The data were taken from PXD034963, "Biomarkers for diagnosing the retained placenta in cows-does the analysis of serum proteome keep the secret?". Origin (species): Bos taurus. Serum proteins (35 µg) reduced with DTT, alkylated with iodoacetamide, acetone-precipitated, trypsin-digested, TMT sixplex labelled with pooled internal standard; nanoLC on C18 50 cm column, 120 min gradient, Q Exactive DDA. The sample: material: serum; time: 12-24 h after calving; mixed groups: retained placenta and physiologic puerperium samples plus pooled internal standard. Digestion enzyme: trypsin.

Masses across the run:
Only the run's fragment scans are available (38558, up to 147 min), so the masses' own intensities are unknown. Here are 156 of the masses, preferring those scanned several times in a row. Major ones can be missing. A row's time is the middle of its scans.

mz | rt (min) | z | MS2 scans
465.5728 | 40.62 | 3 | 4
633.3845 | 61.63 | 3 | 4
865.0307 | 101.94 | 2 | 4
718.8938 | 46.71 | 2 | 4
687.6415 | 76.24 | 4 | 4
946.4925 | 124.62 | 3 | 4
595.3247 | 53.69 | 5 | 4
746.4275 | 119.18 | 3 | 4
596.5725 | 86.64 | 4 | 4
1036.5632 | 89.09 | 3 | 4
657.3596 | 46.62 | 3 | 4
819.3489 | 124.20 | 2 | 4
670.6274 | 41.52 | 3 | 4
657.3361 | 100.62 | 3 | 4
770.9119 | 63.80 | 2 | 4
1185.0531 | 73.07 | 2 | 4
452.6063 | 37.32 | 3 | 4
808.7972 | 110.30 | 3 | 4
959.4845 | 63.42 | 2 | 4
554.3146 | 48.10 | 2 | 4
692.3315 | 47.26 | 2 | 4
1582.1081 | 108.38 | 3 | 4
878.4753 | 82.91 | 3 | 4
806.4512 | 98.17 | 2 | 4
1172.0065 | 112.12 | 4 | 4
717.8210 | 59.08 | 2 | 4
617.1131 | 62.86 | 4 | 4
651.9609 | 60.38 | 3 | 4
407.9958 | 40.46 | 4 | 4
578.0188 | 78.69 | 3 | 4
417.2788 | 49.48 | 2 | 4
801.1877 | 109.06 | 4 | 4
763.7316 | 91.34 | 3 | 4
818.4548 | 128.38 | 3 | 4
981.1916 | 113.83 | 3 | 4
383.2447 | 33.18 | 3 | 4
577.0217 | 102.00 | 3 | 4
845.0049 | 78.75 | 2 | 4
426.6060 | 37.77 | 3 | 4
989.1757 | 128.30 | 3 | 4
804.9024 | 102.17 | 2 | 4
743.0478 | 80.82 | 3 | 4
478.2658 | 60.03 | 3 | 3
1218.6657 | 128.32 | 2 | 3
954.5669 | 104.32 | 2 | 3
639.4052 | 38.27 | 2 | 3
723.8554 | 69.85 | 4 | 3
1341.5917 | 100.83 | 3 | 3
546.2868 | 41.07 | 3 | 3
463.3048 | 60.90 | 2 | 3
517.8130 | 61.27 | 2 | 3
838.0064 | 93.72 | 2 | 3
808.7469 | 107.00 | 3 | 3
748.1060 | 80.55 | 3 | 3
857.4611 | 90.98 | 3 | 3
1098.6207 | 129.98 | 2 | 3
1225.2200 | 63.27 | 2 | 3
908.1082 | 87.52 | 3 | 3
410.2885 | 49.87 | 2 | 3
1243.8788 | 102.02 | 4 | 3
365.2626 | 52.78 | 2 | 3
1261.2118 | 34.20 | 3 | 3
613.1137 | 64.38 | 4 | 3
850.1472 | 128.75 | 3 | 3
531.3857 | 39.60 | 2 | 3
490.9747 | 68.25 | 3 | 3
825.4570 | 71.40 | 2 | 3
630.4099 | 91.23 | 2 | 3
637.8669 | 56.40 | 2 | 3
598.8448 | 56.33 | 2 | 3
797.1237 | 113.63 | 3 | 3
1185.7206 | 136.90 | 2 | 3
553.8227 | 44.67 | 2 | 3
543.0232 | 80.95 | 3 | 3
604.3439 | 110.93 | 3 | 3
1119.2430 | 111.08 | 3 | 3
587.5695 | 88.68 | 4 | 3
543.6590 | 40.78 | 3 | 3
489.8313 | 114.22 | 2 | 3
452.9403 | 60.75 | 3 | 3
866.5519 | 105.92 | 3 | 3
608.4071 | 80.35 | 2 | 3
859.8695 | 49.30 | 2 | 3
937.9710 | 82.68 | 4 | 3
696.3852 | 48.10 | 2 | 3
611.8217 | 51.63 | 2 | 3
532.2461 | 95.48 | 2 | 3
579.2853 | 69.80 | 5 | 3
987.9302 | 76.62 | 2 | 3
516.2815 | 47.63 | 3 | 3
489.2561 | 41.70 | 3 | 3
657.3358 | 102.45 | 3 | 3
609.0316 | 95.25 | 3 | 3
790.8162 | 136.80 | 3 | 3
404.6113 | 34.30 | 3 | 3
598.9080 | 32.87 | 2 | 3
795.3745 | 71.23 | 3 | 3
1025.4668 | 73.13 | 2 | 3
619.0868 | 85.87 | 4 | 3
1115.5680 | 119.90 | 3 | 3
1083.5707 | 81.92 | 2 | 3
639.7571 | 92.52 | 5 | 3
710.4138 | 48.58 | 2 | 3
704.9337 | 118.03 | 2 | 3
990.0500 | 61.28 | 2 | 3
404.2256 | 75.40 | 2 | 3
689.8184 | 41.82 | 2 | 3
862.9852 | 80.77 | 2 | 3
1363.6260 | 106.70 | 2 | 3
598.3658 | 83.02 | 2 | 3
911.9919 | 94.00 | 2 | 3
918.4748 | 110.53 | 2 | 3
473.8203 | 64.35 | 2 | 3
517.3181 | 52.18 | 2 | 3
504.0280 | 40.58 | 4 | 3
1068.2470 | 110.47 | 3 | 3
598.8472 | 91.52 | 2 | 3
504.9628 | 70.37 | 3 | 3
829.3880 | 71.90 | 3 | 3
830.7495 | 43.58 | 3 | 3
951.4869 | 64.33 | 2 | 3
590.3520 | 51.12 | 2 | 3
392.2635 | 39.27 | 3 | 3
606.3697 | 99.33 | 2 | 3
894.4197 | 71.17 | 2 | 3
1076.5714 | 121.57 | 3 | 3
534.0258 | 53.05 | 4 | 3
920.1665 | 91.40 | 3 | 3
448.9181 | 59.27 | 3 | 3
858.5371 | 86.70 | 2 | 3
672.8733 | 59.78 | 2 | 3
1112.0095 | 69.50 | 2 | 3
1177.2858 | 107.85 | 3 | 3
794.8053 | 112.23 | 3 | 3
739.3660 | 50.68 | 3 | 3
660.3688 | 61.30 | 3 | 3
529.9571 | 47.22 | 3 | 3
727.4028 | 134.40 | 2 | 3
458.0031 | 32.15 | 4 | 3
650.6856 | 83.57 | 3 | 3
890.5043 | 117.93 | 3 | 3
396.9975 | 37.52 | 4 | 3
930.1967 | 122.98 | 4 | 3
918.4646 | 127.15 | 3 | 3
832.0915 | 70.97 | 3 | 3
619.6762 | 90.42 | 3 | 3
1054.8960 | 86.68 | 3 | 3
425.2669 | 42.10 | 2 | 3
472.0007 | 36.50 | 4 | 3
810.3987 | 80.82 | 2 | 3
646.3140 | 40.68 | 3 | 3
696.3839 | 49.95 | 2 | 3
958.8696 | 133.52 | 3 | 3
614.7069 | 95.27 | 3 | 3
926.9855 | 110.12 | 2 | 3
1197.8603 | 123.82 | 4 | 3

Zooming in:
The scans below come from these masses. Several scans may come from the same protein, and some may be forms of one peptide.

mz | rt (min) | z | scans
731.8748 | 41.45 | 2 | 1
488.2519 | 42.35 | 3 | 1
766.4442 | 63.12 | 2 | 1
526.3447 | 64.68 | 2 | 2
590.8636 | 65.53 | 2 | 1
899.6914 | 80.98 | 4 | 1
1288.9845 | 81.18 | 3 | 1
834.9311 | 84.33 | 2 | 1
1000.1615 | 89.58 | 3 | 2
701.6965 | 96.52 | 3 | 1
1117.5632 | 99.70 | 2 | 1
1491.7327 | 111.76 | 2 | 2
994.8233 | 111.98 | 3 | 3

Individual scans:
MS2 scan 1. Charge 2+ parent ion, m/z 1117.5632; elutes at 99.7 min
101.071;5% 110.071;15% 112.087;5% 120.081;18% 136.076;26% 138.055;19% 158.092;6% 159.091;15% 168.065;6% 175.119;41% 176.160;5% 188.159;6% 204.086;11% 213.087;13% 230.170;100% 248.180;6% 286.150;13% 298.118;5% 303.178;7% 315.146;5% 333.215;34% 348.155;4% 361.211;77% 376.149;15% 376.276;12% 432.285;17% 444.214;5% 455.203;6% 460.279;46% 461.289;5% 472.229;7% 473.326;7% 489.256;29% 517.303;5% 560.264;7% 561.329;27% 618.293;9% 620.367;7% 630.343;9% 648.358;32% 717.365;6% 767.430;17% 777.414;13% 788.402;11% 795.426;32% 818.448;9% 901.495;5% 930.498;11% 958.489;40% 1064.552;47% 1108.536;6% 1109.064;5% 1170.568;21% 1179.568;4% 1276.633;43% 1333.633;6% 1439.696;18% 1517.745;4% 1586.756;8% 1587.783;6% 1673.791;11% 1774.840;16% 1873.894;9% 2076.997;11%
Fragment ions:
Imm-Q	101.071
Imm-R-NH3	112.087
Imm-F	120.081
Imm-Y	136.076
y(1)-NH3	158.092
Imm-W	159.091
y(1)	175.119
PD internal	213.087
whole tag	230.170
y(2)-NH3	286.150
y(2)	303.178
WQ internal	315.146
a(1)	333.215
b(1)	361.211
YPD internal	376.149
a(2)	432.285
b(2)	460.279
y(3)-NH3	472.229
y(3)	489.256
b(3)	561.329
y(4)	618.293
a(4)	620.367
b(4)-H2O	630.343
b(4)	648.358
y(5)	717.365
a(5)	767.430
b(5)-H2O	777.414
y(6)	788.402
b(5)	795.426
y(7)	901.495
a(6)	930.498
b(6)	958.489
y(8)	1064.552
b(8)	1170.568
y(9)	1179.568
y(10)	1276.633
b(9)	1333.633
y(11)	1439.696
b(11)	1517.745
y(12)	1586.756
y(13)	1673.791
y(14)	1774.840
y(15)	1873.894
Possible peptides:
1. (+229.16)-MVTSFYPDYIAVEWQR [0.99]
Protein: Ig-like domain-containing protein (A0A3Q1M3L6)

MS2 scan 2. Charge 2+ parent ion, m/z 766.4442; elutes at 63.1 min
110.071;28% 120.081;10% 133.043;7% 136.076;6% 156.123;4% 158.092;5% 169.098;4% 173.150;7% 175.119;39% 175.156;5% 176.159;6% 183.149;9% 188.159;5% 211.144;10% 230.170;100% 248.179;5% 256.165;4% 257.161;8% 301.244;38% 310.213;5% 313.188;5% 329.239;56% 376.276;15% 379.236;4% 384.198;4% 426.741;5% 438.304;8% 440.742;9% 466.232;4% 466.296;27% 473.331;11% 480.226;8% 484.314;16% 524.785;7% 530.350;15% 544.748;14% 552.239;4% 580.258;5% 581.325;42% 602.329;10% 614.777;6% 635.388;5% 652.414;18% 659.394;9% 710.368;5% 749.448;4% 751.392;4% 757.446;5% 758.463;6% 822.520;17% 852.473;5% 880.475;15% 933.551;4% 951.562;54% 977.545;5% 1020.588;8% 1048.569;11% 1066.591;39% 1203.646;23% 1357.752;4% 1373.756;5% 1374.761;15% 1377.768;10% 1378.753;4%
Fragment ions:
Imm-H	110.071
y(1)-NH3	158.092
PA internal	169.098
y(1)	175.119
LP-CO internal	183.149
LP internal	211.144
whole tag	230.170
y(2)-NH3	257.161
a(1)	301.244
PIV internal	310.213
b(1)	329.239
LPAP internal	379.236
a(2)	438.304
b(6)^2	440.742
b(2)	466.296
b(8)^2	524.785
b(3)	581.325
y(11)^2	602.329
y(6)-NH3	635.388
y(6)	652.414
b(4)	710.368
y(8)	822.520
a(6)	852.473
b(6)	880.475
y(9)-H2O	933.551
y(9)	951.562
b(8)	1048.569
y(10)	1066.591
y(11)	1203.646
Possible peptides:
1. (+229.16)-VHN(+0.98)EGLPAPIVR [0.99]
Protein: Ig-like domain-containing protein (A0A3Q1M3L6)

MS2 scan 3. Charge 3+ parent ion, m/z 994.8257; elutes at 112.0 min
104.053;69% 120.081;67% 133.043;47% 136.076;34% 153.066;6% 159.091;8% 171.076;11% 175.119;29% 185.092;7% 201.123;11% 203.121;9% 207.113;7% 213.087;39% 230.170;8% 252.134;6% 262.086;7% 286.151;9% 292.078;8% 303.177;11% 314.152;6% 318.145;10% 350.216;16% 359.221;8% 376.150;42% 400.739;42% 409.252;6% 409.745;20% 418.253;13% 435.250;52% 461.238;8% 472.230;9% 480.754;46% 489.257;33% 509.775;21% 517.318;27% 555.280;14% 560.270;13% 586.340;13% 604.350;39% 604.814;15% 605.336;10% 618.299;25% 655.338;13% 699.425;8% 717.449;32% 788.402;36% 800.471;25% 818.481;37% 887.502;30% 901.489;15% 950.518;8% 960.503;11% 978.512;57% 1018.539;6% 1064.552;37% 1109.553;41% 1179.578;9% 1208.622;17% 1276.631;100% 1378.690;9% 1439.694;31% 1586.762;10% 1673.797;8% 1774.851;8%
Against scan 1, the neutral mass is about 748.34 Da heavier. Shared peaks include that scan's y(7), y(8), y(9), y(10), y(11), y(12), y(13) and y(14). Moved by the same mass: that scan's b(1) to 1109.553 (b(8) here), b(2) to 1208.622 (b(9) here).
Fragment ions:
Imm-M	104.053
Imm-F	120.081
Imm-C(cam)	133.043
Imm-Y	136.076
Imm-W	159.091
y(1)	175.119
PD-CO internal	185.092
TV internal	201.123
PD internal	213.087
whole tag	230.170
TC(+57.02) internal	262.086
y(2)-NH3	286.151
C(+57.02)M internal	292.078
y(2)	303.177
YPD internal	376.150
b(2)	418.253
y(3)-NH3	472.230
y(3)	489.257
b(3)	517.318
PDYIA internal	560.270
b(4)-H2O	586.340
b(4)	604.350
y(4)	618.299
b(5)-H2O	699.425
y(6)	788.402
b(6)-H2O	800.471
b(6)	818.481
y(7)	901.489
a(7)	950.518
b(7)-H2O	960.503
b(7)	978.512
y(8)	1064.552
b(8)	1109.553
y(9)	1179.578
b(9)	1208.622
y(10)	1276.631
b(11)-H2O	1378.690
y(11)	1439.694
y(12)	1586.762
y(13)	1673.797
y(14)	1774.851
Possible peptides:
1. (+229.16)-STVSLTC(+57.02)MVTSFYPDYIAVEWQR [0.99]
Protein: Ig-like domain-containing protein (A0A3Q1M3L6)

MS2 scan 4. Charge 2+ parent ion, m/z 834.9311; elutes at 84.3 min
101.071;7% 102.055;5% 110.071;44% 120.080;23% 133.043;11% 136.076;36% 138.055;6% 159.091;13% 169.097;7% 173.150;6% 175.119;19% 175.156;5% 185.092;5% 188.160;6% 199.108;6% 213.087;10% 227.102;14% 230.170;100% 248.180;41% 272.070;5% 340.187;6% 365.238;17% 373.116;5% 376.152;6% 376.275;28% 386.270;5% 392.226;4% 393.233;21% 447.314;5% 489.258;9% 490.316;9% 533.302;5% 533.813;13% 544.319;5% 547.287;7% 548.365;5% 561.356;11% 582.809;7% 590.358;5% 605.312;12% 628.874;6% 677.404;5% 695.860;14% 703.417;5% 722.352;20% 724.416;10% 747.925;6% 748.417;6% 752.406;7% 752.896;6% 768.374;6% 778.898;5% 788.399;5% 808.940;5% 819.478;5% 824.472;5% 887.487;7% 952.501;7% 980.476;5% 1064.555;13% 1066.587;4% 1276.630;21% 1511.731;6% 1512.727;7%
Relative to scan 1, this peptide measures about 565.26 Da lighter. Shared peaks include scan 1's y(1), y(3), y(6), y(8) and y(10). Moved by the same mass: scan 1's b(6) to 393.233 (b(1) here), b(8) to 605.312 (b(3) here), b(9) to 768.374 (b(4) here), b(11) to 952.501 (b(6) here).
Fragment ions:
Imm-Q	101.071
Imm-E	102.055
Imm-Y	136.076
Imm-W	159.091
y(1)	175.119
whole tag	230.170
a(1)	365.238
PDY internal	376.152
b(1)	393.233
y(3)	489.258
b(3)	605.312
b(4)	768.374
y(6)	788.399
b(6)	952.501
y(8)	1064.555
y(10)	1276.630
Possible peptides:
1. (+229.16)-YPDYIAVEWQR [0.99]
Protein: Ig-like domain-containing protein (A0A3Q1M3L6)

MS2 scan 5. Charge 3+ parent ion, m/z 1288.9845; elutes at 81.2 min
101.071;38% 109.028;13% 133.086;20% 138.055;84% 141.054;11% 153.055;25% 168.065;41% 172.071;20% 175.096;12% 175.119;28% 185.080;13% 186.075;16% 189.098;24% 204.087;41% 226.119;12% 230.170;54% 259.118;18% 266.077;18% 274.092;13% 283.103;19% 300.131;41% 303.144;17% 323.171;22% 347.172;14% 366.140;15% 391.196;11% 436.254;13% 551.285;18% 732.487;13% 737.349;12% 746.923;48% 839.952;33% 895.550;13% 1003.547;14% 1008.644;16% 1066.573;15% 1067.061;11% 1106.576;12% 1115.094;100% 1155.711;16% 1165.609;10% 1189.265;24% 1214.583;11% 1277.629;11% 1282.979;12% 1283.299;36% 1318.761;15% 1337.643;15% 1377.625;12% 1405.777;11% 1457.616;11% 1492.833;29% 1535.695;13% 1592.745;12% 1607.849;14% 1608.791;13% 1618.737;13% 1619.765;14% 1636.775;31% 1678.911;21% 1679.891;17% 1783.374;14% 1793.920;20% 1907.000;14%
Fragment ions:
Imm-Q	101.071
b(2)	172.071
y(1)	175.119
QP internal	226.119
whole tag	230.170
b(3)-NH3	283.103
b(3)	300.131
PPQ internal	323.171
PPQL internal	436.254
PPQLD internal	551.285
y(4)	732.487
y(10)^2	746.923
y(12)^2	839.952
y(5)	895.550
y(6)	1008.644
y(16)^2	1066.573
y(17)-NH3^2	1106.576
y(17)^2	1115.094
y(7)	1155.711
y(18)^2	1165.609
y(27)^3	1189.265
b(9)	1214.583
p-H2O^3	1282.979
p-NH3^3	1283.299
y(8)	1318.761
b(10)	1377.625
y(9)	1405.777
y(10)	1492.833
b(12)	1535.695
y(11)	1607.849
b(13)-H2O	1618.737
b(13)-NH3	1619.765
b(13)	1636.775
y(12)	1678.911
y(27)^2	1783.374
y(13)	1793.920
y(14)	1907.000
Possible peptides:
1. NGQPESEDK(+229.16)YGTTPPQLDADSSYFLYSK(+229.16)LR [0.99]
Protein: Ig-like domain-containing protein (A0A3Q1M3L6)

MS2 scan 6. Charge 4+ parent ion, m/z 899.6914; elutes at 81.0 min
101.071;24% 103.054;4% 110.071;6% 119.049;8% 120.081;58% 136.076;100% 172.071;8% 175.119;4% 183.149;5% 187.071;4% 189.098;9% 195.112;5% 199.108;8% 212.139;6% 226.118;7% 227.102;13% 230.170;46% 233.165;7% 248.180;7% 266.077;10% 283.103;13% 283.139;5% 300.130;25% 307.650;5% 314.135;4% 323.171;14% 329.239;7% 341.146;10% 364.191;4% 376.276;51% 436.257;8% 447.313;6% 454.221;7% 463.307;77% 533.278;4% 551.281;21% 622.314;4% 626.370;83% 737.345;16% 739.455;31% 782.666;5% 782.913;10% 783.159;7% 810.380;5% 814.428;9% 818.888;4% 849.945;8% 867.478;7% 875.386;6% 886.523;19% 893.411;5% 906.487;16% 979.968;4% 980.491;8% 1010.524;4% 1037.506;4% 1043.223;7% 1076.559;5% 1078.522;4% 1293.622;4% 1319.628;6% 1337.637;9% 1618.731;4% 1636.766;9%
Against scan 5, this peptide measures about 269.20 Da lighter. Recurring here: that scan's b(2), b(3) and b(13). Shifted by that mass, divided by the ion's charge: scan 5's y(6) to 739.455 (y(4) here), y(7) to 886.523 (y(5) here), y(17)^2 to 980.491 (y(15)^2 here).
Fragment ions:
Imm-Q	101.071
Imm-F	120.081
Imm-Y	136.076
b(2)	172.071
DA internal	187.071
PP internal	195.112
TP internal	199.108
QP internal	226.118
PE internal	227.102
whole tag	230.170
b(3)-NH3	283.103
GQP internal	283.139
b(3)	300.130
PES internal	314.135
PPQ internal	323.171
y(1)	376.276
PPQL internal	436.257
y(2)	463.307
PPQLD internal	551.281
y(3)	626.370
y(4)	739.455
b(13)-NH3^2	810.380
b(13)^2	818.888
y(5)	886.523
b(16)^2	979.968
y(15)^2	980.491
b(13)	1636.766
Possible peptides:
1. NGQPESEDK(+229.16)YGTTPPQLDADSSYFLYSK(+229.16) [0.90]
Protein: Ig-like domain-containing protein (A0A3Q1M3L6)

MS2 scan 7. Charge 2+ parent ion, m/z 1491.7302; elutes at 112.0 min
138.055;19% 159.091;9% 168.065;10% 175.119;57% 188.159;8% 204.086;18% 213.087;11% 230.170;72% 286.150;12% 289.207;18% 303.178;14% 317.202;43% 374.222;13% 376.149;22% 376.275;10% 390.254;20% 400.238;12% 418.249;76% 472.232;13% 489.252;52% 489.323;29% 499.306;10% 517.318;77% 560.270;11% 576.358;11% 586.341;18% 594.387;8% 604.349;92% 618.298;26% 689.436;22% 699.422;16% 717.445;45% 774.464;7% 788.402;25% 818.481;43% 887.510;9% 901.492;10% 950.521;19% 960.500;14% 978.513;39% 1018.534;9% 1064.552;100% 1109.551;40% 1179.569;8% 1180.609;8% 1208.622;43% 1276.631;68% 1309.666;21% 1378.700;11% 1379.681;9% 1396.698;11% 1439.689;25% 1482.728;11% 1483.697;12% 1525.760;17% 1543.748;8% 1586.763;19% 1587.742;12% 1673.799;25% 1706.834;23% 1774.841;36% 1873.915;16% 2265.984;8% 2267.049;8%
The same neutral mass as scan 3, at another charge and at about the same time. Shared peaks include that scan's y(7), y(8), y(9), y(10), y(11), y(12), y(13) and y(14).
Fragment ions:
Imm-W	159.091
y(1)	175.119
PD internal	213.087
whole tag	230.170
y(2)-NH3	286.150
a(1)	289.207
y(2)	303.178
b(1)	317.202
YPD internal	376.149
a(2)	390.254
b(2)-H2O	400.238
b(2)	418.249
y(3)-NH3	472.232
y(3)	489.252
a(3)	489.323
b(3)-H2O	499.306
b(3)	517.318
PDYIA internal	560.270
a(4)	576.358
b(4)-H2O	586.341
b(4)	604.349
y(4)	618.298
b(5)-H2O	699.422
y(6)	788.402
b(6)	818.481
y(7)	901.492
a(7)	950.521
b(7)-H2O	960.500
b(7)	978.513
y(8)	1064.552
b(8)	1109.551
y(9)	1179.569
b(9)	1208.622
y(10)	1276.631
b(10)	1309.666
b(11)-H2O	1378.700
b(11)	1396.698
y(11)	1439.689
p-H2O^2	1482.728
b(12)-H2O	1525.760
y(12)	1586.763
y(13)	1673.799
b(13)	1706.834
y(14)	1774.841
y(15)	1873.915
Possible peptides:
1. (+229.16)-STVSLTC(+57.02)MVTSFYPDYIAVEWQR [0.99]
Protein: Ig-like domain-containing protein (A0A3Q1M3L6)

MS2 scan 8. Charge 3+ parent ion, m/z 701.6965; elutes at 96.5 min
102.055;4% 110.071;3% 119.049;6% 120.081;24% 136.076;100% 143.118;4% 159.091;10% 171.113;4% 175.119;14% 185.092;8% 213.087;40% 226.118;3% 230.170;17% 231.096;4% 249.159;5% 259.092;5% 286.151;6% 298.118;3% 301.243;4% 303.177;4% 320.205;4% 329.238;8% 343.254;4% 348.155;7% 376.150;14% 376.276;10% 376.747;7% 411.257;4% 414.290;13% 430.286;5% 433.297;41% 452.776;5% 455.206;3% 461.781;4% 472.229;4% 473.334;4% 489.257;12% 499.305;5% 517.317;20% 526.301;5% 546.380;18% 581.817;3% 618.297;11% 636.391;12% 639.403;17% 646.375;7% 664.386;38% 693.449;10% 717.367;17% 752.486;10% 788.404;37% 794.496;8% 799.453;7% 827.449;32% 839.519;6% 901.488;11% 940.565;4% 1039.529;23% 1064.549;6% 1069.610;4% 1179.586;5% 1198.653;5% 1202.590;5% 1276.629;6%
Relative to scan 1, this peptide measures about 131.04 Da lighter. Shared peaks include that scan's y(3), y(4), y(5), y(6), y(7), y(8), y(9) and y(10). Shifted by that mass: that scan's b(2) to 329.238 (b(1) here), b(3) to 430.286 (b(2) here), b(4) to 517.317 (b(3) here), b(5) to 664.386 (b(4) here), b(6) to 827.449 (b(5) here).
Fragment ions:
Imm-E	102.055
Imm-F	120.081
Imm-Y	136.076
AV-CO internal	143.118
Imm-W	159.091
AV internal	171.113
y(1)	175.119
PD-CO internal	185.092
PD internal	213.087
whole tag	230.170
y(2)-NH3	286.151
a(1)	301.243
y(2)	303.177
b(1)	329.238
YPD internal	376.150
b(2)	430.286
y(3)-NH3	472.229
y(3)	489.257
b(3)-H2O	499.305
b(3)	517.317
y(4)	618.297
a(4)	636.391
b(4)-H2O	646.375
b(4)	664.386
y(5)	717.367
y(6)	788.404
a(5)	799.453
b(5)	827.449
y(7)	901.488
b(7)	1039.529
y(8)	1064.549
y(9)	1179.586
b(8)	1202.590
y(10)	1276.629
Possible peptides:
1. (+229.16)-VTSFYPDYIAVEWQR [0.99]
Protein: Ig-like domain-containing protein (A0A3Q1M3L6)

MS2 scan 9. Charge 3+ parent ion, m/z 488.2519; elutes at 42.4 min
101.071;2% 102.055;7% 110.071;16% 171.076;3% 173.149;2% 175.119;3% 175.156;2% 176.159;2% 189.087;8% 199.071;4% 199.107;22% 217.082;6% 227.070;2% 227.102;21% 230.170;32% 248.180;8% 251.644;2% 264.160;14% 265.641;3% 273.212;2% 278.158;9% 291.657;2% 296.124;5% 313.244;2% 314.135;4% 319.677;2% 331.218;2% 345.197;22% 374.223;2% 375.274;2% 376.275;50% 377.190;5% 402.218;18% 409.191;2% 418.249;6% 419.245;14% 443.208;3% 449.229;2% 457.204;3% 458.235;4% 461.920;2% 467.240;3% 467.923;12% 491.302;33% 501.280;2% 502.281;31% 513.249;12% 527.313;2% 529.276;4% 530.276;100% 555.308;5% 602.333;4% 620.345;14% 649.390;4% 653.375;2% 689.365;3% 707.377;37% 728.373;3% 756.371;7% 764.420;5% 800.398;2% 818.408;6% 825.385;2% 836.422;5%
Fragment ions:
Imm-Q	101.071
Imm-E	102.055
ES-CO internal	189.087
ES-H2O internal	199.071
PE-CO internal	199.107
ES internal	217.082
PE internal	227.102
whole tag	230.170
PES-H2O internal	296.124
PES internal	314.135
b(1)	345.197
a(2)	374.223
y(1)	376.275
b(2)	402.218
y(6)-H2O^2	458.235
y(6)^2	467.240
y(2)	491.302
a(3)	502.281
b(3)-NH3	513.249
b(3)	530.276
y(3)-H2O	602.333
y(3)	620.345
y(4)-H2O	689.365
y(4)	707.377
a(5)	728.373
b(5)	756.371
y(5)-H2O	818.408
b(6)-H2O	825.385
y(5)	836.422
Possible peptides:
1. (+229.16)-N(+0.98)GQPESEDK(+229.16) [0.99]
Protein: Ig-like domain-containing protein (A0A3Q1M3L6)

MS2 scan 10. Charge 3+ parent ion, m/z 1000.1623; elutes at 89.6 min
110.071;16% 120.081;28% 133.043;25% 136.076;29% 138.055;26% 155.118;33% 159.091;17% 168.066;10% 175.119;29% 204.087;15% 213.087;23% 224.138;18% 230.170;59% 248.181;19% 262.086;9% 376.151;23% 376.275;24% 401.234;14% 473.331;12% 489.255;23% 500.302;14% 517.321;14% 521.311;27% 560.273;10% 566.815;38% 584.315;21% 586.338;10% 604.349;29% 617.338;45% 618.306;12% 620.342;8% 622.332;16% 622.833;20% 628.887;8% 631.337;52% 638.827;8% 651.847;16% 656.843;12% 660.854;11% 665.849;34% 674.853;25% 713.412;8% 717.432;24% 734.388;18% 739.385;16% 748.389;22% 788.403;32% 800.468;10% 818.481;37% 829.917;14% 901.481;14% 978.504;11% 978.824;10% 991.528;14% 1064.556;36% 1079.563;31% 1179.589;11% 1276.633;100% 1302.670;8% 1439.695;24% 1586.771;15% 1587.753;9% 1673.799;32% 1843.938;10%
Relative to scan 3, this peptide measures about 16.01 Da heavier. Shared peaks include scan 3's y(6), y(7), y(8), y(9), y(10), y(11), y(12) and y(13).
Fragment ions:
Imm-F	120.081
Imm-C(cam)	133.043
Imm-Y	136.076
Imm-W	159.091
y(1)	175.119
whole tag	230.170
YPD internal	376.151
y(3)	489.255
b(3)	517.321
PDYIA internal	560.273
b(4)-H2O	586.338
b(4)	604.349
y(4)	618.306
y(10)^2	638.827
b(5)	717.432
y(6)	788.403
b(6)-H2O	800.468
b(6)	818.481
y(7)	901.481
b(7)	978.504
p-CH4SO^3	978.824
y(8)	1064.556
y(9)	1179.589
y(10)	1276.633
y(11)	1439.695
y(12)	1586.771
y(13)	1673.799
Possible peptides:
1. (+229.16)-STVSLTC(+57.02)M(+15.99)VTSFYPDYIAVEWQR [0.90]
Protein: Ig-like domain-containing protein (A0A3Q1M3L6)

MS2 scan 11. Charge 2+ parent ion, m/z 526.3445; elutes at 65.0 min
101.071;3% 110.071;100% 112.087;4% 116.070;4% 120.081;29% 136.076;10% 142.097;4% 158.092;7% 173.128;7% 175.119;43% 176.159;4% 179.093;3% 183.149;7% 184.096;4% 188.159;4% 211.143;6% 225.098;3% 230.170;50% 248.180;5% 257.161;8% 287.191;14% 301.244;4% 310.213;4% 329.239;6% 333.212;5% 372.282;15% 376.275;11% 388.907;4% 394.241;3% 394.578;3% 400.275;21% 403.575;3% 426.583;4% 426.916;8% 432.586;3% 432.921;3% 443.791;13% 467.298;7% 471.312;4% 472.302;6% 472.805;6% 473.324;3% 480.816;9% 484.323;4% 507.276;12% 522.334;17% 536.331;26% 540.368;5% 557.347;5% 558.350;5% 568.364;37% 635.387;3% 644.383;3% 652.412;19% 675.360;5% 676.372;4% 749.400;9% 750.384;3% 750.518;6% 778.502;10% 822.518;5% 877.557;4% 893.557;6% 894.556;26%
Relative to scan 2, this peptide measures about 480.20 Da lighter. The peaks in common include scan 2's y(1) and y(6). Moved by the same mass: scan 2's b(6) to 400.275 (b(2) here), b(8) to 568.364 (b(4) here).
Fragment ions:
Imm-R-NH3	112.087
y(1)-NH3	158.092
y(1)	175.119
whole tag	230.170
y(2)-NH3	257.161
b(1)	287.191
PIV internal	310.213
a(2)	372.282
b(2)	400.275
y(4)-NH3	467.298
y(4)	484.323
a(4)	540.368
b(4)	568.364
y(6)-NH3	635.387
y(6)	652.412
b(6)	778.502
Possible peptides:
1. (+229.16)-GLPAPIVR [0.99]
Protein: Ig-like domain-containing protein (A0A3Q1M3L6)

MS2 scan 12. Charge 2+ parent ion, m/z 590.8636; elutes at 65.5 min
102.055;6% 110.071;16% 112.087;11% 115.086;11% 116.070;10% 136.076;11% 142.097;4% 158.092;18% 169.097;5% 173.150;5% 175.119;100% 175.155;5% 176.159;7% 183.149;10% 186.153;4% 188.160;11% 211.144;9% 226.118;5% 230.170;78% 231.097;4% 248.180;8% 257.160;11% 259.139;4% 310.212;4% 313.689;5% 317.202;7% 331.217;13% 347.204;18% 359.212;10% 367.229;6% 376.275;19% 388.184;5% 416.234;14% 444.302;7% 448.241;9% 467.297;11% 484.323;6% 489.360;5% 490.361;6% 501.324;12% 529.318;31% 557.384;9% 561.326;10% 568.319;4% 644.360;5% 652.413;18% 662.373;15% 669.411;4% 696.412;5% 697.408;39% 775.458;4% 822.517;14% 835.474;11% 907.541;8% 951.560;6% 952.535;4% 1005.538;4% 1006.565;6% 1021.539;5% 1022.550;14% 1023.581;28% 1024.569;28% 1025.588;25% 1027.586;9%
Compared with scan 11, the neutral mass is about 129.04 Da heavier. The peaks in common include scan 11's y(1), y(4) and y(6). Shifted by that mass: scan 11's b(1) to 416.234 (b(2) here), b(2) to 529.318 (b(3) here), b(4) to 697.408 (b(5) here), b(6) to 907.541 (b(7) here).
Fragment ions:
Imm-E	102.055
Imm-R-NH3	112.087
y(1)-NH3	158.092
y(1)	175.119
whole tag	230.170
y(2)-NH3	257.160
PIV internal	310.212
a(1)	331.217
b(1)	359.212
b(2)	416.234
y(4)-NH3	467.297
y(4)	484.323
a(3)	501.324
b(3)	529.318
y(6)	652.413
a(5)	669.411
b(5)	697.408
y(8)	822.517
b(7)	907.541
Possible peptides:
1. (+229.16)-EGLPAPIVR [0.99]
Protein: Ig-like domain-containing protein (A0A3Q1M3L6)

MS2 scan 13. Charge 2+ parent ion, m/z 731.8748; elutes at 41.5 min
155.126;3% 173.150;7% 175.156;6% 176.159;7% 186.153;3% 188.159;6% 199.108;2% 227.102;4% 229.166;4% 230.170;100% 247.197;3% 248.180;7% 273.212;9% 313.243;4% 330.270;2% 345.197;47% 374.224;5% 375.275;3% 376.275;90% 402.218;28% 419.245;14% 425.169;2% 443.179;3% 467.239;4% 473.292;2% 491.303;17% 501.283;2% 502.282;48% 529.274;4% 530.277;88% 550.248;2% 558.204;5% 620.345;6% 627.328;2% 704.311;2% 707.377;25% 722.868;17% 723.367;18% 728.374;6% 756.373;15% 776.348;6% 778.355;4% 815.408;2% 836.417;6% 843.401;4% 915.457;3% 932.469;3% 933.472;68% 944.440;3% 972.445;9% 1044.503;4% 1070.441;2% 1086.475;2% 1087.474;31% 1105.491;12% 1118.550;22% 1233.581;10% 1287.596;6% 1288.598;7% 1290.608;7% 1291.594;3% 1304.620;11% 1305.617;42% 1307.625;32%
Same neutral mass as scan 9, at another charge. The peaks in common include scan 9's b(3), b(5), y(1), y(2), y(3), y(4), y(5) and y(6)^2.
Fragment ions:
PE-CO internal	199.108
PE internal	227.102
whole tag	230.170
b(1)	345.197
a(2)	374.224
y(1)	376.275
b(2)	402.218
PESE internal	443.179
y(6)^2	467.239
y(2)-H2O	473.292
y(2)	491.303
a(3)	502.282
b(3)	530.277
PESED internal	558.204
y(3)	620.345
b(4)	627.328
y(4)	707.377
p-H2O^2	722.868
p-NH3^2	723.367
a(5)	728.374
b(5)	756.373
a(6)	815.408
y(5)	836.417
b(6)	843.401
y(6)-H2O	915.457
y(6)	933.472
b(7)	972.445
y(7)-NH3	1044.503
b(8)-NH3	1070.441
b(8)	1087.474
y(8)	1118.550
Possible peptides:
1. (+229.16)-N(+0.98)GQPESEDK(+229.16) [0.99]
Protein: Ig-like domain-containing protein (A0A3Q1M3L6)

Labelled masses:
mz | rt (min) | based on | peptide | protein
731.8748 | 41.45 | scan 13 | (+229.16)-N(+0.98)GQPESEDK(+229.16) | Ig-like domain-containing protein (A0A3Q1M3L6)
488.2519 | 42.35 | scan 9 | (+229.16)-N(+0.98)GQPESEDK(+229.16) | Ig-like domain-containing protein (A0A3Q1M3L6)
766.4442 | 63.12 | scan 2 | (+229.16)-VHN(+0.98)EGLPAPIVR | Ig-like domain-containing protein (A0A3Q1M3L6)
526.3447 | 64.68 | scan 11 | (+229.16)-GLPAPIVR | Ig-like domain-containing protein (A0A3Q1M3L6)
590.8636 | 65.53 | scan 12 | (+229.16)-EGLPAPIVR | Ig-like domain-containing protein (A0A3Q1M3L6)
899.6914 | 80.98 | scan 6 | NGQPESEDK(+229.16)YGTTPPQLDADSSYFLYSK(+229.16) | Ig-like domain-containing protein (A0A3Q1M3L6)
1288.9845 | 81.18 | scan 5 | NGQPESEDK(+229.16)YGTTPPQLDADSSYFLYSK(+229.16)LR | Ig-like domain-containing protein (A0A3Q1M3L6)
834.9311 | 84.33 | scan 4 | (+229.16)-YPDYIAVEWQR | Ig-like domain-containing protein (A0A3Q1M3L6)
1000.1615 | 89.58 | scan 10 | (+229.16)-STVSLTC(+57.02)M(+15.99)VTSFYPDYIAVEWQR | Ig-like domain-containing protein (A0A3Q1M3L6)
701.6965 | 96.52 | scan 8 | (+229.16)-VTSFYPDYIAVEWQR | Ig-like domain-containing protein (A0A3Q1M3L6)
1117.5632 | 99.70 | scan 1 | (+229.16)-MVTSFYPDYIAVEWQR | Ig-like domain-containing protein (A0A3Q1M3L6)
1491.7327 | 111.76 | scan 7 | (+229.16)-STVSLTC(+57.02)MVTSFYPDYIAVEWQR | Ig-like domain-containing protein (A0A3Q1M3L6)
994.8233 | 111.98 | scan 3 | (+229.16)-STVSLTC(+57.02)MVTSFYPDYIAVEWQR | Ig-like domain-containing protein (A0A3Q1M3L6)

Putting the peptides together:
- Scans 1, 2, 3, 4, 5, 6, 7, 8, 9, 10, 11, 12 and 13: 10 peptides of Ig-like domain-containing protein (A0A3Q1M3L6). These scans cover residues 229-240 and 267-319 of its 425 residues.